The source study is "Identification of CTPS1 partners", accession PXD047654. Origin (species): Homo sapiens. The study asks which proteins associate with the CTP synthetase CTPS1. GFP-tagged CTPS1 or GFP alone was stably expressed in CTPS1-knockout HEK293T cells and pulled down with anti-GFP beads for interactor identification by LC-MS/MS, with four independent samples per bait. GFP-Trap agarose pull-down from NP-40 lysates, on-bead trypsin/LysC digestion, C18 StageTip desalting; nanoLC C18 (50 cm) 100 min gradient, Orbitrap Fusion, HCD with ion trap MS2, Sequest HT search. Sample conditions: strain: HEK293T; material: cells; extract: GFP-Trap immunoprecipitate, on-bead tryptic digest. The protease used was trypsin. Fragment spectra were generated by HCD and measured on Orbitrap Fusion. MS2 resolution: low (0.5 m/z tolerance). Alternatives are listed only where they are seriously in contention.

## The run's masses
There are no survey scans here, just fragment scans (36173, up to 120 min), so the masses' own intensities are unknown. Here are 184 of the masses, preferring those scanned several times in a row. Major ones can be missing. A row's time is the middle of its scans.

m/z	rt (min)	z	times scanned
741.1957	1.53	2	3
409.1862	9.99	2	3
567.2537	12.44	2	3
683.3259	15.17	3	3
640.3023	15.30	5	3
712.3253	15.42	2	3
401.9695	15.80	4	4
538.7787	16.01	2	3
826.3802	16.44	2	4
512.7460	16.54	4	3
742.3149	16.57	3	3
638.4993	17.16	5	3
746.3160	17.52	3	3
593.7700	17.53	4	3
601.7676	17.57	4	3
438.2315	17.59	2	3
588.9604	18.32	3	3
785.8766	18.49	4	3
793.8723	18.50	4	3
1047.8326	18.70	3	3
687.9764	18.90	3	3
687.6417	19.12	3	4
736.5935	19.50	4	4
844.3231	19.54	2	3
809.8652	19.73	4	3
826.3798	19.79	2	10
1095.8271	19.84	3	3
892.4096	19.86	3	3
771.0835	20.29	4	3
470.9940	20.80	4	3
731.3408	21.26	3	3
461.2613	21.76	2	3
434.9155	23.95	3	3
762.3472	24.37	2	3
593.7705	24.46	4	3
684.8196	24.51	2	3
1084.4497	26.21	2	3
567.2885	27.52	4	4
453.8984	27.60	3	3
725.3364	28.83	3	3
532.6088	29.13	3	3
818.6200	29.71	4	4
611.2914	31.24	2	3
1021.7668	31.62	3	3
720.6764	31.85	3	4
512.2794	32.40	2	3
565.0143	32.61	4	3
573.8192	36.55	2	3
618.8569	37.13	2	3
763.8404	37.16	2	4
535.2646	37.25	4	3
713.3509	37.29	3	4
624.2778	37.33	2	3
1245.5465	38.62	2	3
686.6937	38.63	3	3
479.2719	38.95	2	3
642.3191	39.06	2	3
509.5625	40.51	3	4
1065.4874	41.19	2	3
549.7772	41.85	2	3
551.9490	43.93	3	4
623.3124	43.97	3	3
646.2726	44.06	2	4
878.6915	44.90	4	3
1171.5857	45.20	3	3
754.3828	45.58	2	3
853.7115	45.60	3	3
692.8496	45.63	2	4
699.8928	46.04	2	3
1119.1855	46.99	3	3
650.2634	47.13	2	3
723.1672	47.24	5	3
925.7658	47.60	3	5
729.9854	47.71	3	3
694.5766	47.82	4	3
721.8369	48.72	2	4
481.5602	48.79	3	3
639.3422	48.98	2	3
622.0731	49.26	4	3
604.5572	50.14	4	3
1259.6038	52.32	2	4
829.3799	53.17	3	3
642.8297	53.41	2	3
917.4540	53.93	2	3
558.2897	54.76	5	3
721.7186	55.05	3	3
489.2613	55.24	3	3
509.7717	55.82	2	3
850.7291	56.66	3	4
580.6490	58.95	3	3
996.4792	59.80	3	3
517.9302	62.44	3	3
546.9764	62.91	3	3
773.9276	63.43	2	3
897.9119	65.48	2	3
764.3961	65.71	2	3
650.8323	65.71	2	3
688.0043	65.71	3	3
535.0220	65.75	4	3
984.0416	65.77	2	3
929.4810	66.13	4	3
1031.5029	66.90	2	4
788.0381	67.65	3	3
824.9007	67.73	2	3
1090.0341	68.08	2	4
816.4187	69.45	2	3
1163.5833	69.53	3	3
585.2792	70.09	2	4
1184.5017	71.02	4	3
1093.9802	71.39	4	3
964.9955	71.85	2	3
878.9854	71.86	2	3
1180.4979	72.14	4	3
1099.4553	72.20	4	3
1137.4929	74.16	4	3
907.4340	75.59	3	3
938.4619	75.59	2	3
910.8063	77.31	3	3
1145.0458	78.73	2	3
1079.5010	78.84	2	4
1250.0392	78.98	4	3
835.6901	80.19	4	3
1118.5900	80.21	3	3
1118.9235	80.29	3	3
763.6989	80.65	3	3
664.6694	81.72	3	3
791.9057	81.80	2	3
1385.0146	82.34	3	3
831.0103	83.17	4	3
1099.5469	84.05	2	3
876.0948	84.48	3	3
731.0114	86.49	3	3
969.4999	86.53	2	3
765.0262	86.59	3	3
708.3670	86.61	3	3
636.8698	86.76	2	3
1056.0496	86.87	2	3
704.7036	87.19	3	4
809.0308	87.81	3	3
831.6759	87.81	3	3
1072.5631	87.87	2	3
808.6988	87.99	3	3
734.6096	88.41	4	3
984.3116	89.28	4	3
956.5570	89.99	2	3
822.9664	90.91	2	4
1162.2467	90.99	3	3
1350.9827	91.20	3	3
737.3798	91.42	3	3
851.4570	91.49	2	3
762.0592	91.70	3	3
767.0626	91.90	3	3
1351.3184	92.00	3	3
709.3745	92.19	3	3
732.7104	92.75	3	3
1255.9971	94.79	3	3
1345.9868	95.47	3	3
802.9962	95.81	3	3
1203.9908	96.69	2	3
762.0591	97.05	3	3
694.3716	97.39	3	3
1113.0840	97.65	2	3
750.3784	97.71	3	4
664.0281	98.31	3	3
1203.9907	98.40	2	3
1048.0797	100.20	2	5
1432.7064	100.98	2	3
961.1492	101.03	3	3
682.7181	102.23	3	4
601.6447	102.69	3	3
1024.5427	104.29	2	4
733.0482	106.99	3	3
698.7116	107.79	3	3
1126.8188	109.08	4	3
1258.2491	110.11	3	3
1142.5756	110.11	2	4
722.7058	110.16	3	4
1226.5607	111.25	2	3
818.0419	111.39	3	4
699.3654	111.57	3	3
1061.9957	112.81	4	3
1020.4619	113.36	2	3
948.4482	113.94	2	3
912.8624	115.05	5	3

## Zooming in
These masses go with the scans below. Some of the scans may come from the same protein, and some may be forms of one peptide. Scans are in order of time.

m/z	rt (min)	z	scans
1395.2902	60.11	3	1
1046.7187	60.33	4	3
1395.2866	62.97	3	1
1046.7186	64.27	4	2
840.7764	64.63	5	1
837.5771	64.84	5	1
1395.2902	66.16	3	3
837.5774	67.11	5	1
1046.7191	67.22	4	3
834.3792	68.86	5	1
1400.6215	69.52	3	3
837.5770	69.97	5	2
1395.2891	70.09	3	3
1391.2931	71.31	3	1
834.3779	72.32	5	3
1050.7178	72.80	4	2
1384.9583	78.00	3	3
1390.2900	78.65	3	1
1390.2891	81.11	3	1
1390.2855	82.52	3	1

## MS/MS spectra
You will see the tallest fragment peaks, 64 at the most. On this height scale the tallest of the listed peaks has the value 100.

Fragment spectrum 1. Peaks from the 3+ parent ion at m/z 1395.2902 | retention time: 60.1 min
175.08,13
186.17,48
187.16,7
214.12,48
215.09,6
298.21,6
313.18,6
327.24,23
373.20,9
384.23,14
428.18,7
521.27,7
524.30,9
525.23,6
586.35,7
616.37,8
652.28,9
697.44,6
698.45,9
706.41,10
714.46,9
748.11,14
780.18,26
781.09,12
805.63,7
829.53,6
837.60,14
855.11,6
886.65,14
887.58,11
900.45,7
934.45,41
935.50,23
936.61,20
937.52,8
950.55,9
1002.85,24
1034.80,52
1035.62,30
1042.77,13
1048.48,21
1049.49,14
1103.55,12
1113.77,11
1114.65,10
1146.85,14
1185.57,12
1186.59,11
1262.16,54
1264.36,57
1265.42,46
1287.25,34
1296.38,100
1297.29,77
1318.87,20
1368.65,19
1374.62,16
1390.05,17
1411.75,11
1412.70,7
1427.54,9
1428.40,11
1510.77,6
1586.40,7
Peptide call: NVLGW(+15.99)QDANSTEFDPTTSHPVVVDM(+15.99)PEHNPGQMGGTMR (good)
From: CTP synthase 1 (CTPS1, P17812)
Fragment assignments: y24++ 1296.38 | y19++ 1034.80 | a2 186.17 | b2 214.12 | y9 934.45 | y14++ or y7 780.18 | y9 M+1 935.50 | b3 327.24 | y10 1048.48 | b4 384.23 | y10 M+1 1049.49 | y21++ 1146.85 | y15++ 837.60 | y1 175.08 | y11 1185.57 | y13 1411.75 | y11 M+1 1186.59 | y13++ 706.41 | b6 714.46 | y6 652.28 | y5 521.27 | y13 M+1 1412.70 | b8 900.45 | b5 586.35 | b7 829.53 | b6-NH3 697.44

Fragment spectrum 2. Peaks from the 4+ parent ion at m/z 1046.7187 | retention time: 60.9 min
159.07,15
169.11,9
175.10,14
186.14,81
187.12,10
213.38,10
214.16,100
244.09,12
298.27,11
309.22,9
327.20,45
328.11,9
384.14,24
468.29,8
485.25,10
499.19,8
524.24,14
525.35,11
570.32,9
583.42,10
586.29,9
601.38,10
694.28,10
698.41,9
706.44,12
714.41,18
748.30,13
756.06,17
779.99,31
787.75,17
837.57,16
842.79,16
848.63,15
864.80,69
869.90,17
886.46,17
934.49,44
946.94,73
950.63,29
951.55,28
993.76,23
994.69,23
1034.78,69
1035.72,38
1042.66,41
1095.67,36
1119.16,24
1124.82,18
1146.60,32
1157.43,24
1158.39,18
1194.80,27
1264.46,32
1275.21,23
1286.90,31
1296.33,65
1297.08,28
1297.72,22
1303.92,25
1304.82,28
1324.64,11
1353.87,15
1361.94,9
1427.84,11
Peptide call: NVLGWQDANSTEFDPTTSHPVVVDM(+15.99)PEHNPGQM(+15.99)GGTMR (speculative); NVLGWQDANSTEFDPTTSHPVVVDM(+15.99)PEHNP(+15.99)GQMGGTMR (speculative); NVLGWQDANSTEFDPTTSHPVVVDM(+15.99)PEHNPGQMGGTM(+15.99)R (speculative); NVLGW(+15.99)QDANSTEFDPTTSHPVVVDM(+15.99)PEHNPGQMGGTMR (speculative)
From: CTP synthase 1 (CTPS1, P17812), if the peptide is right
Fragment assignments (first sequence): b2 214.16 | a2 186.14 | b3 327.20 | y35+++ 1286.90 | y9 950.63 | y24++ 1303.92 | b4 384.14 | y13++ 714.41 | y24+++ 869.90 | y23+++ 837.57 | W immonium 159.07 | y1 175.10 | b26++ or y13 1427.84 | y36+++ 1324.64 | y11++ 601.38 | y25++ 1361.94 | b3-H2O 309.22 | b5 570.32 | b6 698.41

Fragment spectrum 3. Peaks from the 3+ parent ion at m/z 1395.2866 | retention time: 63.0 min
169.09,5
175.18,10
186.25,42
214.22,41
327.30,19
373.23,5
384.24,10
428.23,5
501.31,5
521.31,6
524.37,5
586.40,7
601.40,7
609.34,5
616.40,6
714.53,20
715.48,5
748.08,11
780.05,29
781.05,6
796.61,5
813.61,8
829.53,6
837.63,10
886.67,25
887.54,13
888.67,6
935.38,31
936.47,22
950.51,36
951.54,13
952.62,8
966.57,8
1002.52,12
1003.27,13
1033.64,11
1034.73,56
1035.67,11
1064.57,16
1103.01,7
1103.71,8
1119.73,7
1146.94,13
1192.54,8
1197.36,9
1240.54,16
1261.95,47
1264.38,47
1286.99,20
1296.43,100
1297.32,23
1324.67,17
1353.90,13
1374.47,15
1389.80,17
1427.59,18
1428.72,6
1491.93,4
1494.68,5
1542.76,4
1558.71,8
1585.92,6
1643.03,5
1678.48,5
Same precursor as scan 1, but 3 min later. A modification may sit on another residue here, which would move the fragments between the two sites. The peaks in common include scan 1's b5, b7, y1, y5, y15++, y19++, y21++ and y24++.
Peptide call: NVLGW(+15.99)QDANSTEFDPTTSHPVVVDMPEHNPGQM(+15.99)GGTMR (fair); NVLGW(+15.99)QDANSTEFDPTTSHPVVVDMPEHNPGQMGGTM(+15.99)R (speculative)
From: CTP synthase 1 (CTPS1, P17812)
Fragment assignments (first sequence): y24++ 1296.43 | y19++ 1034.73 | a2 186.25 | b2 214.22 | y9 950.51 | y14++ 780.05 | b6 or y13++ 714.53 | b3 327.30 | y36+++ 1324.67 | y10 1064.57 | y21++ 1146.94 | y9 M+1 951.54 | y25++ 1353.90 | y1 175.18 | y15++ 837.63 | b4 384.24 | y22++ 1197.36 | y14 1558.71 | y20++ 1103.01 | y11++ 601.40 | b5 586.40 | y29++ 1585.92 | b7 829.53 | y5 521.31 | y31++ 1678.48 | y7 796.61 | y30++ 1643.03 | y27++ 1491.93

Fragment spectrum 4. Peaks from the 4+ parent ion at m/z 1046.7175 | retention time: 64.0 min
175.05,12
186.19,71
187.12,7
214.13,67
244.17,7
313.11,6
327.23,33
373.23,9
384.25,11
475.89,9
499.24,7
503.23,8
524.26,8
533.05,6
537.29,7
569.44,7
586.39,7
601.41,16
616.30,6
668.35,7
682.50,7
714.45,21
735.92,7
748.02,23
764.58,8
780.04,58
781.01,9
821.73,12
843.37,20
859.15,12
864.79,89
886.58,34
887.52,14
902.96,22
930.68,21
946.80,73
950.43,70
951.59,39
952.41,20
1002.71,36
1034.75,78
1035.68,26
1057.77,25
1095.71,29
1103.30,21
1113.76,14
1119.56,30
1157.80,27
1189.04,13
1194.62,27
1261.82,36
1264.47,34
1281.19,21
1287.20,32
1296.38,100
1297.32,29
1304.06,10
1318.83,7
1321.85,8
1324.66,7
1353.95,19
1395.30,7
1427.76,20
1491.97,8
Peptide call: NVLGW(+15.99)QDANSTEFDPTTSHPVVVDMPEHNPGQM(+15.99)GGTMR (speculative); NVLGW(+15.99)QDANSTEFDPTTSHPVVVDMPEHNPGQMGGTM(+15.99)R (speculative)
From: CTP synthase 1 (CTPS1, P17812), if the peptide is right
Fragment assignments (first sequence): y24++ 1296.38 | y24+++ 864.79 | y19++ 1034.75 | a2 186.19 | y9 950.43 | b2 214.13 | y14++ 780.04 | y9 M+1 951.59 | b3 327.23 | y31+++ 1119.56 | y30+++ 1095.71 | y29+++ 1057.77 | y25+++ 902.96 | y20++ 1103.30 | b6 714.45 | y13 or b26++ 1427.76 | y25++ 1353.95 | y11++ 601.41 | y1 175.05 | b4 384.25 | y9++ 475.89 | y5-H2O 503.23 | y20+++ 735.92 | y6 668.35 | b5-NH3 569.44 | b5 586.39 | y10++ 533.05

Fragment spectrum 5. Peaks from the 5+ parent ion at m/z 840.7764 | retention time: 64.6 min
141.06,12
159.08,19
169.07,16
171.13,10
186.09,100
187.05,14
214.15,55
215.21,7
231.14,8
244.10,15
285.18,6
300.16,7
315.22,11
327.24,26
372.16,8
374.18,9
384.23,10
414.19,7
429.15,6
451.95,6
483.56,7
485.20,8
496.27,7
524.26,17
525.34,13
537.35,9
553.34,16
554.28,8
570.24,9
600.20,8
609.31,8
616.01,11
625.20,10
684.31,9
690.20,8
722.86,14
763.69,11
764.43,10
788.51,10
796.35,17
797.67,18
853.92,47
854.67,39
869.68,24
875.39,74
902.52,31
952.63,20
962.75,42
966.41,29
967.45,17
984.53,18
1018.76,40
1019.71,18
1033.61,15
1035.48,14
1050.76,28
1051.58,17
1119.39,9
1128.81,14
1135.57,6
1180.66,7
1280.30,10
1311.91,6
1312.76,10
Peptide call: NVLGWQDANSTEFDPTTSHPVVVDM(+15.99)PEHNPGQMGGTM(+31.99)R (speculative)
From: CTP synthase 1 (CTPS1, P17812), if the peptide is right
Fragment assignments: a2 186.09 | y24+++ 875.39 | b2 214.15 | y26+++ 962.75 | y9 966.41 | y19++ or b19++ 1050.76 | b3 327.24 | y17++ 952.63 | W immonium 159.08 | y9 M+1 967.45 | y5 or b5-NH3 553.34 | b4 384.23 | y20++ 1119.39 | y6 684.31 | b5 570.24 | y11++ 609.31 | y4 496.27

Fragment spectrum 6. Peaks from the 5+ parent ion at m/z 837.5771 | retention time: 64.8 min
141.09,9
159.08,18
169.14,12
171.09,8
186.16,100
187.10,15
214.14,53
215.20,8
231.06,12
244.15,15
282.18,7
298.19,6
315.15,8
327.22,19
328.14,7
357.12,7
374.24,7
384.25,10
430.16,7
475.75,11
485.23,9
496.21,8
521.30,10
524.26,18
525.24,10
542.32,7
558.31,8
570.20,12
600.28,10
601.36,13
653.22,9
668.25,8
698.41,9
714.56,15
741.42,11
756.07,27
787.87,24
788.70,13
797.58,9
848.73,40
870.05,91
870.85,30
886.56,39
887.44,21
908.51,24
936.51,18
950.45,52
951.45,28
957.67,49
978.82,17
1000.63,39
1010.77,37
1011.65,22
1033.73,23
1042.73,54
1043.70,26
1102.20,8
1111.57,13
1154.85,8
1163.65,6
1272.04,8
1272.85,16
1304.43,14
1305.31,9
Same neutral mass as scan 1, at another charge, but 5 min later. A modification may sit on another residue here, which would move the fragments between the two sites. Recurring here: scan 1's b2, b3, b4 and y5.
Peptide call: NVLGWQDANSTEFDPTTSHPVVVDM(+15.99)PEHNPGQM(+15.99)GGTMR (fair); NVLGWQDANSTEFDPTTSHPVVVDM(+15.99)PEHNPGQMGGTM(+15.99)R (speculative)
From: CTP synthase 1 (CTPS1, P17812)
Fragment assignments (first sequence): a2 186.16 | y24+++ 870.05 | y19++ 1042.73 | b2 214.14 | y9 950.45 | y9 M+1 951.45 | y14++ 787.87 | b3 327.22 | W immonium 159.08 | y13++ 714.56 | y24++ 1304.43 | y11++ 601.36 | b5 570.20 | y9++ 475.75 | y5 521.30 | b4 384.25 | b6 698.41 | y21++ 1154.85 | y6 668.25 | y20-H2O++ 1102.20 | a5 542.32

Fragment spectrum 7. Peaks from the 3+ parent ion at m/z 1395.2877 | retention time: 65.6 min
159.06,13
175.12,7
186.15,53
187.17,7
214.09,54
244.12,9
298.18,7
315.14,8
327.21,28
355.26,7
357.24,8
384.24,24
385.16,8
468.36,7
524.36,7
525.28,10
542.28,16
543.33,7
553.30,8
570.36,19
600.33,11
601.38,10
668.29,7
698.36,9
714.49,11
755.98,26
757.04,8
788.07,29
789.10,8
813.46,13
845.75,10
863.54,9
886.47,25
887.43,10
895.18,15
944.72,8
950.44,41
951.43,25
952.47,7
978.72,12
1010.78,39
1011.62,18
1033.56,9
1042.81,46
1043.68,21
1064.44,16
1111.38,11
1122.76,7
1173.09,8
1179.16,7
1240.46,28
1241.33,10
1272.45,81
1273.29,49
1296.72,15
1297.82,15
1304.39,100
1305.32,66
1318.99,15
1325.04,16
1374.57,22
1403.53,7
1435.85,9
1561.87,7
The same precursor as scan 1, but 6 min later. A modification may sit on another residue here, which would move the fragments between the two sites. Recurring here: that scan's b2, b3, b4 and y1.
Peptide call: NVLGWQDANSTEFDPTTSHPVVVDM(+15.99)PEHNPGQM(+15.99)GGTMR (fair); NVLGWQDANSTEFDPTTSHPVVVDM(+15.99)PEHNPGQMGGTM(+15.99)R (speculative)
From: CTP synthase 1 (CTPS1, P17812)
Fragment assignments (first sequence): y24++ 1304.39 | b2 214.09 | a2 186.15 | y19++ 1042.81 | y9 950.44 | y14++ 788.07 | b3 327.21 | y9 M+1 951.43 | b4 384.24 | b5 570.36 | a5 542.28 | y10 1064.44 | b24-H2O++ 1296.72 | y16++ 895.18 | b7 813.46 | W immonium 159.06 | y13++ 714.49 | y20++ or b30+++ 1111.38 | y19-H2O++ 1033.56 | b6 698.36 | b32+++ 1173.09 | y17++ 944.72 | b5-NH3 553.30 | b4 M+1 385.16 | y1 175.12 | y6 668.29

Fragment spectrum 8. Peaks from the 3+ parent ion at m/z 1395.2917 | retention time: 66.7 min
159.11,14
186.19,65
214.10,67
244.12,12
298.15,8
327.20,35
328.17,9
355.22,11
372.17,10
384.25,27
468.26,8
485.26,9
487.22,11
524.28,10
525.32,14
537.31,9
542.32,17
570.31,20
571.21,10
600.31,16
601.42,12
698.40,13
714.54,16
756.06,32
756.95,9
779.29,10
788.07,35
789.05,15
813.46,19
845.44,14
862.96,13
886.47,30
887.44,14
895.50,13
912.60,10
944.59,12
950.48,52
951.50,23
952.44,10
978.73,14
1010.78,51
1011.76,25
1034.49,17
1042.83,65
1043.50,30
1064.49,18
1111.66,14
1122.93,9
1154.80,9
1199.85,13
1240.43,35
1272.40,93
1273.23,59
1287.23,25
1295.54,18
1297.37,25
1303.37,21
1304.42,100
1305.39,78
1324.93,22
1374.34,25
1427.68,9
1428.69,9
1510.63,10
The same precursor as scan 1, but 7 min later. A modification may sit on another residue here, which would move the fragments between the two sites. Shared peaks include that scan's b2, b3 and b4.
Peptide call: NVLGWQDANSTEFDPTTSHPVVVDM(+15.99)PEHNPGQMGGTM(+15.99)R (fair); NVLGWQDANSTEFDPTTSHPVVVDM(+15.99)PEHNPGQM(+15.99)GGTMR (speculative)
From: CTP synthase 1 (CTPS1, P17812)
Fragment assignments (first sequence): y24++ 1304.42 | b2 214.10 | a2 186.19 | y19++ 1042.83 | y9 950.48 | y14++ 788.07 | b3 327.20 | b4 384.25 | y9 M+1 951.50 | b5 570.31 | b7 813.46 | y10 1064.49 | a5 542.32 | y13++ 714.54 | W immonium 159.11 | y15++ 845.44 | b6 698.40 | y17++ 944.59 | y7-NH3 779.29 | b5 M+1 571.21 | y5 537.31 | y13 or b26++ 1427.68 | y21++ 1154.80

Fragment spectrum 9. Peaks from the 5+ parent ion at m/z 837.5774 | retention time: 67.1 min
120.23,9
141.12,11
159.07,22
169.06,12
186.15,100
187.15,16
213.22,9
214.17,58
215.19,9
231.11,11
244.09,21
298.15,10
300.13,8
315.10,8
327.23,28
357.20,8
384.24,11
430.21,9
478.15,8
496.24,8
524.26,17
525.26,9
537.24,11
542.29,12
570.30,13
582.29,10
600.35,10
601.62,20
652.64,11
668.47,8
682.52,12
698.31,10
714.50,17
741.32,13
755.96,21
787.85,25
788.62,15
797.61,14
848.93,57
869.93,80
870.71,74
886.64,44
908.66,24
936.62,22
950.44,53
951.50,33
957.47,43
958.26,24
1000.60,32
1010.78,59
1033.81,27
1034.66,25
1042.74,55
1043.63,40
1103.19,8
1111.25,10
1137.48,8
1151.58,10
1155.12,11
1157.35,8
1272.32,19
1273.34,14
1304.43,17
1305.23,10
Same neutral mass as scan 1, at another charge, but 7 min later. A modification may sit on another residue here, which would move the fragments between the two sites. Shared peaks include that scan's b2, b3 and b4.
Peptide call: NVLGWQDANSTEFDPTTSHPVVVDM(+15.99)PEHNPGQMGGTM(+15.99)R (fair); NVLGWQDANSTEFDPTTSHPVVVDM(+15.99)PEHNPGQM(+15.99)GGTMR (speculative)
From: CTP synthase 1 (CTPS1, P17812)
Fragment assignments (first sequence): a2 186.15 | y24+++ 869.93 | b2 214.17 | y19++ 1042.74 | y9 950.44 | y26+++ 957.47 | y9 M+1 951.50 | y27+++ 1000.60 | b3 327.23 | y14++ 787.85 | W immonium 159.07 | y11++ 601.62 | y24++ 1304.43 | y13++ 714.50 | y20+++ 741.32 | b5 570.30 | a5 542.29 | y5 537.24 | b4 384.24 | y20++ 1111.25 | b6 698.31 | F immonium 120.23 | y6 668.47

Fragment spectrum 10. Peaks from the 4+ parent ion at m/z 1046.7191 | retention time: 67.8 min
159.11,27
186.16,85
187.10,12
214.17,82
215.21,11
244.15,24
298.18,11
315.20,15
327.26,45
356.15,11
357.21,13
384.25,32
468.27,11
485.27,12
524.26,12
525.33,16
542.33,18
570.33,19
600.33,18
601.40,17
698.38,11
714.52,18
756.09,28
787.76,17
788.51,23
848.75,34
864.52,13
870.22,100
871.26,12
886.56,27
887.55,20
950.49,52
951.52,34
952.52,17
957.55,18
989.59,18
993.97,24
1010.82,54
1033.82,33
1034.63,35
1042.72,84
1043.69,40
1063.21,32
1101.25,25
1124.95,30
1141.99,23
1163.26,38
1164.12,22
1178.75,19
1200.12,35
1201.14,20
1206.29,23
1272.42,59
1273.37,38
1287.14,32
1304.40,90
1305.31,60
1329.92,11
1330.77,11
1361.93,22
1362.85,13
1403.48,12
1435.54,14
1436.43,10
The same neutral mass as scan 1, in a different charge state, but 8 min later. A modification may sit on another residue here, which would move the fragments between the two sites. The peaks in common include that scan's b2, b3 and b4.
Peptide call: NVLGWQDANSTEFDPTTSHPVVVDM(+15.99)PEHNPGQM(+15.99)GGTMR (fair); NVLGWQDANSTEFDPTTSHPVVVDM(+15.99)PEHNPGQMGGTM(+15.99)R (speculative)
From: CTP synthase 1 (CTPS1, P17812)
Fragment assignments (first sequence): y24+++ 870.22 | y24++ 1304.40 | a2 186.16 | b2 214.17 | y9 950.49 | b3 327.26 | y32+++ 1163.26 | y9 M+1 951.52 | b4 384.25 | y29+++ 1063.21 | W immonium 159.11 | y30+++ 1101.25 | y18++ 993.97 | y25++ 1361.93 | b5 570.33 | y13++ 714.52 | a5 542.33 | y26++ 1435.54 | y12 1330.77 | b6 698.38

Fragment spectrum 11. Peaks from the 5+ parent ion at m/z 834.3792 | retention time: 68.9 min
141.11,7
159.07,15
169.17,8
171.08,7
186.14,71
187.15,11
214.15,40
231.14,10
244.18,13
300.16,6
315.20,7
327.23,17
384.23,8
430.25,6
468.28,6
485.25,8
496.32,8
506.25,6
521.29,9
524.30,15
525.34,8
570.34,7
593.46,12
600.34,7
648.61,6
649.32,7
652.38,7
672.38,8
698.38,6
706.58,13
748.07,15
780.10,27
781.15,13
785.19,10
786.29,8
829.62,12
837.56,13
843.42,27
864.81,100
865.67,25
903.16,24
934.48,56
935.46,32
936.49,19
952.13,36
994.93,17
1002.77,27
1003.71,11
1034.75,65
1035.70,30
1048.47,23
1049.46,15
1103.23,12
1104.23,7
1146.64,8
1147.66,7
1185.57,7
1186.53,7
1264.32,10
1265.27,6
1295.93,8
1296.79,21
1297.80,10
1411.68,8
Compared with scan 1, this peptide measures about 15.99 Da lighter. Shared peaks include that scan's y9, y10, y11, y13, y13++, y19++, y21++ and y24++. Moved by the same mass: scan 1's b5 to 570.34, b6 to 698.38.
Peptide call: NVLGWQDANSTEFDPTTSHPVVVDM(+15.99)PEHNPGQMGGTMR (firm)
From: CTP synthase 1 (CTPS1, P17812)
Fragment assignments: y24+++ 864.81 | a2 186.14 | y19++ 1034.75 | y9 934.48 | b2 214.15 | y26+++ 952.13 | y9 M+1 935.46 | y14++ 780.10 | y25+++ 903.16 | y10 1048.47 | y27+++ 994.93 | b3 327.23 | y10 M+1 1049.46 | W immonium 159.07 | y13++ 706.58 | y15++ or y8 837.56 | y20++ 1103.23 | y11++ 593.46 | y5 521.29 | b4 384.23 | y24++ 1295.93 | y13 1411.68 | y21++ 1146.64 | y11 1185.57 | b5 570.34 | y6 652.38 | b6 698.38

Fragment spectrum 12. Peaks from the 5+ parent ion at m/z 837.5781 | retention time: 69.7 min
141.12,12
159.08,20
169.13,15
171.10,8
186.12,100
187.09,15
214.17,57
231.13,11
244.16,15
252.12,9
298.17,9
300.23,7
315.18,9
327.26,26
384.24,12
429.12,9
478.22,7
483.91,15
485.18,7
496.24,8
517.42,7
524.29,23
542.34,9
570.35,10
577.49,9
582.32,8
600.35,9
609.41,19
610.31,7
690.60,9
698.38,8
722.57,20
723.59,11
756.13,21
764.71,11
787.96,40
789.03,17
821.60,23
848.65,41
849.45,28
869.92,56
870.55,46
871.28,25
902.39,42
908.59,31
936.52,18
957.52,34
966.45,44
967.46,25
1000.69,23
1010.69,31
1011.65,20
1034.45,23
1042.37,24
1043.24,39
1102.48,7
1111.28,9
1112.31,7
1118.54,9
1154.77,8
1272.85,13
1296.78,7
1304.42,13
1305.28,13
Same neutral mass as scan 1, in a different charge state, but 10 min later. A modification may sit on another residue here, which would move the fragments between the two sites. The peaks in common include scan 1's b2, b3 and b4.
Peptide call: NVLGWQDANSTEFDPTTSHPVVVDMPEHNPGQM(+15.99)GGTM(+15.99)R (good)
From: CTP synthase 1 (CTPS1, P17812)
Fragment assignments: a2 186.12 | b2 214.17 | y24+++ 869.92 | y9 966.45 | y14++ 787.96 | y26+++ 957.52 | b3 327.26 | y9 M+1 967.46 | y13++ 722.57 | W immonium 159.08 | y11++ 609.41 | y9++ 483.91 | y24++ 1304.42 | b4 384.24 | b5 570.35 | y20++ 1111.28 | a5 542.34 | b6 698.38 | y21++ 1154.77 | b24-H2O++ 1296.78

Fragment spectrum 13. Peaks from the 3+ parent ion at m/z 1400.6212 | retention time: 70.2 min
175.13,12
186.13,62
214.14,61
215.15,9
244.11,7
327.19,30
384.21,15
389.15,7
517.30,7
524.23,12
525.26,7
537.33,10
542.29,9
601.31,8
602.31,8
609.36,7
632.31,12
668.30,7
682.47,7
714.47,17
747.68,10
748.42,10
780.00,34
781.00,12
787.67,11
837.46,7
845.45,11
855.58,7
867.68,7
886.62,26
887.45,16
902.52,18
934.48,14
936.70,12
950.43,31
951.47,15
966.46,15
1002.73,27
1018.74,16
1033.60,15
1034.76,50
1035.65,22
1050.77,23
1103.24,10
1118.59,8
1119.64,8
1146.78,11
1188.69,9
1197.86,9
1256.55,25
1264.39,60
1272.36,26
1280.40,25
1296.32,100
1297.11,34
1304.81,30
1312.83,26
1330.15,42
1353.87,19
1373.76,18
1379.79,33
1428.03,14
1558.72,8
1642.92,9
Compared with scan 12, this peptide measures about 15.99 Da heavier. Shared peaks include scan 12's b2, b3 and b4.
Peptide call: NVLGW(+31.99)QDANSTEFDPTTSHPVVVDMPEHNPGQMGGTM(+15.99)R (fair); NVLGW(+31.99)QDANSTEFDPTTSHPVVVDMPEHNPGQM(+15.99)GGTMR (speculative)
From: CTP synthase 1 (CTPS1, P17812)
Fragment assignments (first sequence): y24++ 1296.32 | a2 186.13 | b2 214.14 | b23++ 1264.39 | y19++ 1034.76 | y14++ 780.00 | y9 950.43 | b3 327.19 | b24-H2O++ 1312.83 | y25++ 1353.87 | y13++ 714.47 | y9 M+1 951.47 | b4 384.21 | y17++ 936.70 | y1 175.13 | y21++ 1146.78 | b7 845.45 | y20++ 1103.24 | y5 537.33 | y30++ 1642.92 | y11++ 601.31 | y14 1558.72 | y6 668.30 | y15++ 837.46

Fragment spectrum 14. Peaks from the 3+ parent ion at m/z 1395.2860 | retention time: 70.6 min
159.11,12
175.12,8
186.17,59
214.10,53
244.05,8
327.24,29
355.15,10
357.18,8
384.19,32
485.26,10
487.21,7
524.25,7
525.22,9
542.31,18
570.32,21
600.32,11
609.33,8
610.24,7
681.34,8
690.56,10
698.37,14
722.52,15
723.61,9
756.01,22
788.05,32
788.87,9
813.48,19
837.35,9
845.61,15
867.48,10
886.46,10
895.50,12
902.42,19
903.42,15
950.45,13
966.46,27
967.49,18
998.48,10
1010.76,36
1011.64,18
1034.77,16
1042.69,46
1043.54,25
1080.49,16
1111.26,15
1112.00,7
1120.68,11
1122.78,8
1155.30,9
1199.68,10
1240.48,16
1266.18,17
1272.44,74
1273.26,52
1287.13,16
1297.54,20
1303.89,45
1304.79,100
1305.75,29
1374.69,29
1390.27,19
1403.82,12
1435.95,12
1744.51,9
Peptide call: NVLGWQDANSTEFDPTTSHPVVVDMPEHNPGQM(+15.99)GGTM(+15.99)R (speculative); NVLGWQDANSTEFDPTTSHPVVVDMPEHNP(+15.99)GQM(+15.99)GGTMR (speculative)
From: CTP synthase 1 (CTPS1, P17812), if the peptide is right
Fragment assignments (first sequence): a2 186.17 | b2 214.10 | y19++ 1042.69 | y24++ 1303.89 | b4 384.19 | y14++ 788.05 | b3 327.24 | y9 966.46 | b5 570.32 | b7 813.48 | a5 542.31 | y9 M+1 967.49 | y10 1080.49 | y13++ 722.52 | y15++ 845.61 | y20++ 1111.26 | b6 698.37 | W immonium 159.11 | b8-NH3 867.48 | b9 998.48 | y11++ 609.33 | y1 175.12 | b6-NH3 681.34

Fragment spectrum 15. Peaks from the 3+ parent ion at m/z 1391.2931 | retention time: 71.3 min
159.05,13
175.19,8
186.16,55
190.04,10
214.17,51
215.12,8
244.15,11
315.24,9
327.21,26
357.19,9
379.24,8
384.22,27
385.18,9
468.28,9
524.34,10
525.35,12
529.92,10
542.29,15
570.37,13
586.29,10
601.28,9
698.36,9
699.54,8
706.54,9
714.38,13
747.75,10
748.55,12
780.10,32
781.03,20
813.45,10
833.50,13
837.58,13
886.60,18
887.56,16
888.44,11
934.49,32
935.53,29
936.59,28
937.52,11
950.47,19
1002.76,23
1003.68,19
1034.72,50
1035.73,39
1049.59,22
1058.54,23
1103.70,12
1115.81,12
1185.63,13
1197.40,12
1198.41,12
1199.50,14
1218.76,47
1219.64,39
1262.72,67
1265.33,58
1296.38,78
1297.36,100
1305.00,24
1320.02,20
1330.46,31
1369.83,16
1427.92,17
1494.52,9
Peptide call: no peptide assigned

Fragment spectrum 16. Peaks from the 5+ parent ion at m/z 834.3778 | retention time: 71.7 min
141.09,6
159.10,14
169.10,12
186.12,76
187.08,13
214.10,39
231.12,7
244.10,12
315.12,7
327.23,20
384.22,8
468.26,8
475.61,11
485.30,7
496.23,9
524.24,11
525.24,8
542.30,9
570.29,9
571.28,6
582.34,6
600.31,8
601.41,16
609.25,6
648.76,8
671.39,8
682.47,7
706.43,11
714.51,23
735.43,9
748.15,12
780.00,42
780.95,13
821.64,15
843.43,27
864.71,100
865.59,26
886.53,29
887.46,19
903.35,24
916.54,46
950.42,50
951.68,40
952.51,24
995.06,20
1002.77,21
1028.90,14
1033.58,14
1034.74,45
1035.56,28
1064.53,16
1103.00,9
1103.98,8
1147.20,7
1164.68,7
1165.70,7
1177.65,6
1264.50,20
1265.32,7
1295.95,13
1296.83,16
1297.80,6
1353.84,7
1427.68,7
Same precursor as scan 11, but 3 min later. A modification may sit on another residue here, which would move the fragments between the two sites. Shared peaks include scan 11's b5, y14++, y19++, y20++, y24++, y24+++, y26+++ and y27+++.
Peptide call: NVLGWQDANSTEFDPTTSHPVVVDMPEHNPGQM(+15.99)GGTMR (tentative); NVLGWQDANSTEFDPTTSHPVVVDMPEHNPGQMGGTM(+15.99)R (speculative)
From: CTP synthase 1 (CTPS1, P17812)
Fragment assignments (first sequence): y24+++ 864.71 | a2 186.12 | y9 950.42 | y19++ 1034.74 | y14++ 780.00 | y26+++ 951.68 | b2 214.10 | y13++ 714.51 | y27+++ 995.06 | b3 327.23 | y10 1064.53 | y11++ 601.41 | W immonium 159.10 | y24++ 1295.95 | y20++ 1103.00 | b5 570.29 | a5 542.30 | b4 384.22 | y13 1427.68 | y25++ 1353.84

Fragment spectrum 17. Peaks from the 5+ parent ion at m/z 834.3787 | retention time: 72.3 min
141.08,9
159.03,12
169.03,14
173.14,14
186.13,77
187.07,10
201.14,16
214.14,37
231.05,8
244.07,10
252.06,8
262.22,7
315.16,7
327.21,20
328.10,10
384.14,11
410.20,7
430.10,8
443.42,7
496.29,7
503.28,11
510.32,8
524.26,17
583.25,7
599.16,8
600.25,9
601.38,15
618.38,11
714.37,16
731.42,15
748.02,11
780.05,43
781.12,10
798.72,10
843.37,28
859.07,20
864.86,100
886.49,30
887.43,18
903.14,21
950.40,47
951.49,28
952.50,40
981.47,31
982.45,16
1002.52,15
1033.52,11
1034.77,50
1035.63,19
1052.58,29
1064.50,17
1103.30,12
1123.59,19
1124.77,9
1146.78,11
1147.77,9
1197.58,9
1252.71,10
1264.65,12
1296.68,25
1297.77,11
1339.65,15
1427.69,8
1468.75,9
The same precursor as scan 11, but 3 min later. A modification may sit on another residue here, which would move the fragments between the two sites. Recurring here: that scan's b3, b4, y14++, y19++, y20++, y21++, y24+++ and y25+++.
Peptide call: NVLGWQDANSTEFDPTTSHPVVVDMPEHNPGQM(+15.99)GGTMR (fair); NVLGWQDANSTEFDPTTSHPVVVDMPEHNPGQMGGTM(+15.99)R (speculative)
From: CTP synthase 1 (CTPS1, P17812)
Fragment assignments (first sequence): y24+++ 864.86 | a2 186.13 | y19++ 1034.77 | y9 950.40 | y14++ 780.05 | b2 214.14 | b9-NH3 981.47 | y9 M+1 951.49 | y25+++ 903.14 | b3 327.21 | y10 1064.50 | b9-NH3 M+1 982.45 | y13++ 714.37 | y11++ 601.38 | y20++ 1103.30 | W immonium 159.03 | y5-H2O 503.28 | b4 384.14 | y21++ 1146.78 | y22+++ 798.72 | y13 1427.69

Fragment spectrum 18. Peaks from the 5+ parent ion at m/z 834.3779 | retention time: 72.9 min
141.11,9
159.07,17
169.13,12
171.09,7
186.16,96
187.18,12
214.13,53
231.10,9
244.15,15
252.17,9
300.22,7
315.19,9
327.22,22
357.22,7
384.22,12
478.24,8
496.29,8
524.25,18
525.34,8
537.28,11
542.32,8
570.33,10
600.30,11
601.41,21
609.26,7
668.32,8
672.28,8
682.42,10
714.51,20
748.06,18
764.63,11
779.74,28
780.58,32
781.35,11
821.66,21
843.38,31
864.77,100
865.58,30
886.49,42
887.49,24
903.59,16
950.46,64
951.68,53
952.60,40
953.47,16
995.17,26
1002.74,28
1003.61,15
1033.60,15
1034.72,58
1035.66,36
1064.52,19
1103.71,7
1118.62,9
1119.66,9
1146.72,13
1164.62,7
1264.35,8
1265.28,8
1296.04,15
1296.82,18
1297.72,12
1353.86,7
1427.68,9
The same precursor as scan 11, but 4 min later. A modification may sit on another residue here, which would move the fragments between the two sites. Shared peaks include scan 11's b3, b4, b5, y19++, y21++, y24++, y24+++ and y27+++.
Peptide call: NVLGWQDANSTEFDPTTSHPVVVDMPEHNPGQMGGTM(+15.99)R (fair); NVLGWQDANSTEFDPTTSHPVVVDMPEHNPGQM(+15.99)GGTMR (speculative)
From: CTP synthase 1 (CTPS1, P17812)
Fragment assignments (first sequence): y24+++ 864.77 | a2 186.16 | y9 950.46 | y19++ 1034.72 | b2 214.13 | y27+++ 995.17 | b3 327.22 | y11++ 601.41 | y13++ 714.51 | y10 1064.52 | W immonium 159.07 | y24++ 1296.04 | y21++ 1146.72 | b4 384.22 | y5 537.28 | b5 570.33 | y13 1427.68 | a5 542.32 | y6 668.32 | y25++ 1353.86

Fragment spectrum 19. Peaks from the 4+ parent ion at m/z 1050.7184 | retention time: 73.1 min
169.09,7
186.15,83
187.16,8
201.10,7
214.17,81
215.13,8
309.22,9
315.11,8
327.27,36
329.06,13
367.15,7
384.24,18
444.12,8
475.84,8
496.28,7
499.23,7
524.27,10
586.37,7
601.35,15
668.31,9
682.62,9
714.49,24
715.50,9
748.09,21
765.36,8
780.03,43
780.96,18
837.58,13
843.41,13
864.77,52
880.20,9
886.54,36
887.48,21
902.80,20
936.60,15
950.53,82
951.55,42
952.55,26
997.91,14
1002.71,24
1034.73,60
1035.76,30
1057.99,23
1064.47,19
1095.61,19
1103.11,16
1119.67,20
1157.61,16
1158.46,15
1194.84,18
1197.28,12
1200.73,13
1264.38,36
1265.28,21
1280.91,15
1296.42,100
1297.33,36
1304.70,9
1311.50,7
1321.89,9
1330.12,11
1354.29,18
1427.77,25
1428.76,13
Against scan 12, this peptide measures about 15.99 Da heavier. Shared peaks include scan 12's b2, b3 and b4.
Peptide call: NVLGW(+31.99)QDANSTEFDPTTSHPVVVDMPEHNPGQM(+15.99)GGTMR (tentative); NVLGW(+31.99)QDANSTEFDPTTSHPVVVDMPEHNPGQMGGTM(+15.99)R (speculative)
From: CTP synthase 1 (CTPS1, P17812)
Fragment assignments (first sequence): y24++ 1296.42 | a2 186.15 | y9 950.53 | b2 214.17 | y19++ 1034.73 | y24+++ 864.77 | y14++ 780.03 | y9 M+1 951.55 | b3 327.27 | b23++ 1264.38 | y13 1427.77 | y13++ 714.49 | b13++ 748.09 | y25+++ 902.80 | y10 1064.47 | y30+++ 1095.61 | b4 384.24 | y32+++ 1157.61 | y20++ 1103.11 | y11++ 601.35 | y17++ 936.60 | y13 M+1 1428.76 | y15++ 837.58 | y22++ 1197.28 | b24++ 1321.89 | y6 668.31 | b3-H2O 309.22 | y9++ 475.84 | b4-NH3 367.15

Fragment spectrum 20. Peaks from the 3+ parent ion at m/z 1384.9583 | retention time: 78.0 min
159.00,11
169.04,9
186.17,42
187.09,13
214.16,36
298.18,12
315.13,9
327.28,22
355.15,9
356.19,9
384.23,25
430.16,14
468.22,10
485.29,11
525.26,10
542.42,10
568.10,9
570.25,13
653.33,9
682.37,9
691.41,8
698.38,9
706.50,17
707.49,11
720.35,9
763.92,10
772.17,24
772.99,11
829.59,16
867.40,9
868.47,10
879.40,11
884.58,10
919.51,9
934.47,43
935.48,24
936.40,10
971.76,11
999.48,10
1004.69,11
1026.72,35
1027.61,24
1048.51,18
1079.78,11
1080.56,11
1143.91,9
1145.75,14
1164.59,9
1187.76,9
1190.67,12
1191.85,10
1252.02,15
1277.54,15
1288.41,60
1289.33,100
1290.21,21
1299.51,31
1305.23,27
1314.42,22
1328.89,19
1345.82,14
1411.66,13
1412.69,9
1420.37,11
Peptide call: NVLGWQDAN(+0.98)STEFDPTTSHPVVVDMPEHNPGQMGGTMR (tentative); NVLGWQDANSTEFDPTTSHPVVVDMPEHNPGQMGGTMR at M+1 (speculative); NVLGWQ(+0.98)DANSTEFDPTTSHPVVVDMPEHNPGQMGGTMR (speculative)
From: CTP synthase 1 (CTPS1, P17812)
Fragment assignments (first sequence): y24++ 1288.41 | y9 934.47 | a2 186.17 | b2 214.16 | y19++ 1026.72 | b12-NH3 1299.51 | b4 384.23 | y9 M+1 935.48 | b3 327.28 | y10 1048.51 | y13++ 706.50 | y25++ 1345.82 | b5 570.25 | y13 1411.66 | W immonium 159.00 | b26++ 1420.37 | b9 999.48 | b8 884.58 | y13 M+1 1412.69 | b8-NH3 867.40 | b6 698.38

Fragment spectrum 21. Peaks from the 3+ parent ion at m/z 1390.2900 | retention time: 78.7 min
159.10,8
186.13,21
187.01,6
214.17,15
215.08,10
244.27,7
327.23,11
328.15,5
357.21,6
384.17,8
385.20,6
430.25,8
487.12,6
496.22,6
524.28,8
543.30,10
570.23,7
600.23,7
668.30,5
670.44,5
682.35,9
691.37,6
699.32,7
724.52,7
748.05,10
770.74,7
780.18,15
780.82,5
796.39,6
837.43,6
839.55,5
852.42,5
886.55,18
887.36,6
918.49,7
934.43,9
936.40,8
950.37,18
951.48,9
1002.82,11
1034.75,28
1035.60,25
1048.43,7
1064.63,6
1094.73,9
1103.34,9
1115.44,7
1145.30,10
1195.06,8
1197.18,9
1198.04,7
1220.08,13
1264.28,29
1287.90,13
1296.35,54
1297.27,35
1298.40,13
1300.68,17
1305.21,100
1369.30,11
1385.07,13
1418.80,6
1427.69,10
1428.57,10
Peptide call: NVLGWQDANSTEFDPTTSHPVVVDMPEHN(+0.98)PGQMGGTM(+15.99)R (tentative); NVLGWQDANSTEFDPTTSHPVVVDMPEHN(+0.98)PGQM(+15.99)GGTMR (speculative); NVLGWQ(+0.98)DANSTEFDPTTSHPVVVDM(+15.99)PEHNPGQMGGTMR (speculative)
From: CTP synthase 1 (CTPS1, P17812)
Fragment assignments (first sequence): b24++ 1305.21 | y24++ 1296.35 | y19++ 1034.75 | a2 186.13 | y9 950.37 | b2 214.17 | b3 327.23 | y13 1428.57 | b10++ 543.30 | y26++ 1427.69 | y20-H2O++ 1094.73 | y9 M+1 951.48 | y20++ 1103.34 | W immonium 159.10 | b4 384.17 | y10-NH3 1048.43 | b5 570.23 | y26-H2O++ 1418.80 | y6 668.30 | a6 670.44

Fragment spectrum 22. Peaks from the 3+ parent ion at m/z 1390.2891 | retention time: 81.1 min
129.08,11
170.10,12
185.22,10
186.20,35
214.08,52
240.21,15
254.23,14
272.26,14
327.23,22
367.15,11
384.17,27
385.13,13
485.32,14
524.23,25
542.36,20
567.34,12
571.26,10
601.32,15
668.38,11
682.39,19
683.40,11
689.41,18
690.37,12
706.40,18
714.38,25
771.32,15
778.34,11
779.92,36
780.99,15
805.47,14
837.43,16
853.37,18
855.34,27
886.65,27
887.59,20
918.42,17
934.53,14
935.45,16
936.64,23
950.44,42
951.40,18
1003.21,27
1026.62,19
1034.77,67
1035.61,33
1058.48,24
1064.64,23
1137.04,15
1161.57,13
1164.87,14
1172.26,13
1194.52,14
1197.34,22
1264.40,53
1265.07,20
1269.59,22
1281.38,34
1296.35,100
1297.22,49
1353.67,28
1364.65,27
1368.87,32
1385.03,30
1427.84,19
Peptide call: NVLGWQDANSTEFDPTTSHPVVVDMPEHNPGQMGGTM(+15.99)R at M+1 (speculative); NVLGWQ(+0.98)DANSTEFDPTTSHPVVVDMPEHNPGQM(+15.99)GGTMR (speculative); NVLGWQ(+0.98)DANSTEFDPTTSHPVVVDMPEHNPGQMGGTM(+15.99)R (speculative); NVLGWQDAN(+0.98)STEFDPTTSHPVVVDMPEHNPGQMGGTM(+15.99)R (speculative)
From: CTP synthase 1 (CTPS1, P17812), if the peptide is right
Fragment assignments (first sequence): y24++ 1296.35 | y19++ 1034.77 | b2 214.08 | y9 950.44 | y14++ 779.92 | a2 186.20 | y35+++ 1281.38 | y25++ 1353.67 | b4 384.17 | y13++ 714.38 | y10 1064.64 | y17++ 936.64 | b3 327.23 | y22++ 1197.34 | a5 542.36 | y8 853.37 | y9 M+1 951.40 | y15++ 837.43 | y11++ 601.32 | y6 668.38 | y7-H2O 778.34 | b4-NH3 367.15

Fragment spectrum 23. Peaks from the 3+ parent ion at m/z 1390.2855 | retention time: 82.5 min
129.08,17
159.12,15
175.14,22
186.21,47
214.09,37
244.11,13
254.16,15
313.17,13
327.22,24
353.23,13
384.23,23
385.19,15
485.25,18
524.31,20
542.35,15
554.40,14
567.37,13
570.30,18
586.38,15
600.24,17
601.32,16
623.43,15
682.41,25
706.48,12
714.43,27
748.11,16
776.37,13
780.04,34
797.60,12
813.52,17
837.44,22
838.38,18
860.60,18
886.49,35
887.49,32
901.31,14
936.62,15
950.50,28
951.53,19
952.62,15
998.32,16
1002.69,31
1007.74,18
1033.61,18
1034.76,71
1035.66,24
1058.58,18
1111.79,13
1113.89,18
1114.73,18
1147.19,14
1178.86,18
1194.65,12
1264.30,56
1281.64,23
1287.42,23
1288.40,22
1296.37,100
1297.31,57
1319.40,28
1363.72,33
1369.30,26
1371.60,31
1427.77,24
Peptide call: NVLGWQDAN(+0.98)STEFDPTTSHPVVVDMPEHNPGQMGGTM(+15.99)R (speculative); NVLGWQDANSTEFDPTTSHPVVVDMPEHNPGQ(+0.98)M(+15.99)GGTMR (speculative); NVLGWQDANSTEFDPTTSHPVVVDMPEHN(+0.98)PGQMGGTM(+15.99)R (speculative); NVLGWQDANSTEFDPTTSHPVVVDMPEHNP(+15.99)GQ(+0.98)MGGTMR (speculative)
From: CTP synthase 1 (CTPS1, P17812), if the peptide is right
Fragment assignments (first sequence): y24++ 1296.37 | y19++ 1034.76 | a2 186.21 | b2 214.09 | y14++ 780.04 | b25++ 1371.60 | y36+++ 1319.40 | y9 950.50 | y13++ 714.43 | b3 327.22 | b4 384.23 | y35+++ 1281.64 | y15++ 837.44 | y1 175.14 | y9 M+1 951.53 | b5 570.30 | b7 813.52 | W immonium 159.12 | a5 542.35 | y17++ 936.62

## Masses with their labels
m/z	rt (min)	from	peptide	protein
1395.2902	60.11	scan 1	NVLGW(+15.99)QDANSTEFDPTTSHPVVVDM(+15.99)PEHNPGQMGGTMR	CTPS1
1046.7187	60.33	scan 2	NVLGWQDANSTEFDPTTSHPVVVDM(+15.99)PEHNPGQM(+15.99)GGTMR (only a guess)	CTPS1, if the peptide is right
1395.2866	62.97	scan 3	NVLGW(+15.99)QDANSTEFDPTTSHPVVVDMPEHNPGQM(+15.99)GGTMR (site uncertain)	CTPS1
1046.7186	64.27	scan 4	NVLGW(+15.99)QDANSTEFDPTTSHPVVVDMPEHNPGQM(+15.99)GGTMR (only a guess)	CTPS1, if the peptide is right
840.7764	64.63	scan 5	NVLGWQDANSTEFDPTTSHPVVVDM(+15.99)PEHNPGQMGGTM(+31.99)R (only a guess)	CTPS1, if the peptide is right
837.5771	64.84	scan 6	NVLGWQDANSTEFDPTTSHPVVVDM(+15.99)PEHNPGQM(+15.99)GGTMR (site uncertain)	CTPS1
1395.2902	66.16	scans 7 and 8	NVLGWQDANSTEFDPTTSHPVVVDM(+15.99)PEHNPGQMGGTM(+15.99)R (site uncertain)	CTPS1
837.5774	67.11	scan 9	NVLGWQDANSTEFDPTTSHPVVVDM(+15.99)PEHNPGQMGGTM(+15.99)R (site uncertain)	CTPS1
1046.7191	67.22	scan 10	NVLGWQDANSTEFDPTTSHPVVVDM(+15.99)PEHNPGQM(+15.99)GGTMR (site uncertain)	CTPS1
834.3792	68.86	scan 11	NVLGWQDANSTEFDPTTSHPVVVDM(+15.99)PEHNPGQMGGTMR	CTPS1
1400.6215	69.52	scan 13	NVLGW(+31.99)QDANSTEFDPTTSHPVVVDMPEHNPGQMGGTM(+15.99)R (site uncertain)	CTPS1
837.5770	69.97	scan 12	NVLGWQDANSTEFDPTTSHPVVVDMPEHNPGQM(+15.99)GGTM(+15.99)R	CTPS1
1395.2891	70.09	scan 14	NVLGWQDANSTEFDPTTSHPVVVDMPEHNPGQM(+15.99)GGTM(+15.99)R (only a guess)	CTPS1, if the peptide is right
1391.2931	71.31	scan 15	no label	-
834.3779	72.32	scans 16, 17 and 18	NVLGWQDANSTEFDPTTSHPVVVDMPEHNPGQMGGTM(+15.99)R (site uncertain)	CTPS1
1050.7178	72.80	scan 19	NVLGW(+31.99)QDANSTEFDPTTSHPVVVDMPEHNPGQM(+15.99)GGTMR (site uncertain)	CTPS1
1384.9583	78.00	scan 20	NVLGWQDAN(+0.98)STEFDPTTSHPVVVDMPEHNPGQMGGTMR (modification uncertain)	CTPS1
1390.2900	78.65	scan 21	NVLGWQDANSTEFDPTTSHPVVVDMPEHN(+0.98)PGQMGGTM(+15.99)R (site uncertain)	CTPS1
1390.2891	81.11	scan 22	NVLGWQDANSTEFDPTTSHPVVVDMPEHNPGQMGGTM(+15.99)R at M+1 (only a guess)	CTPS1, if the peptide is right
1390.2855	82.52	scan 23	NVLGWQDAN(+0.98)STEFDPTTSHPVVVDMPEHNPGQMGGTM(+15.99)R (only a guess)	CTPS1, if the peptide is right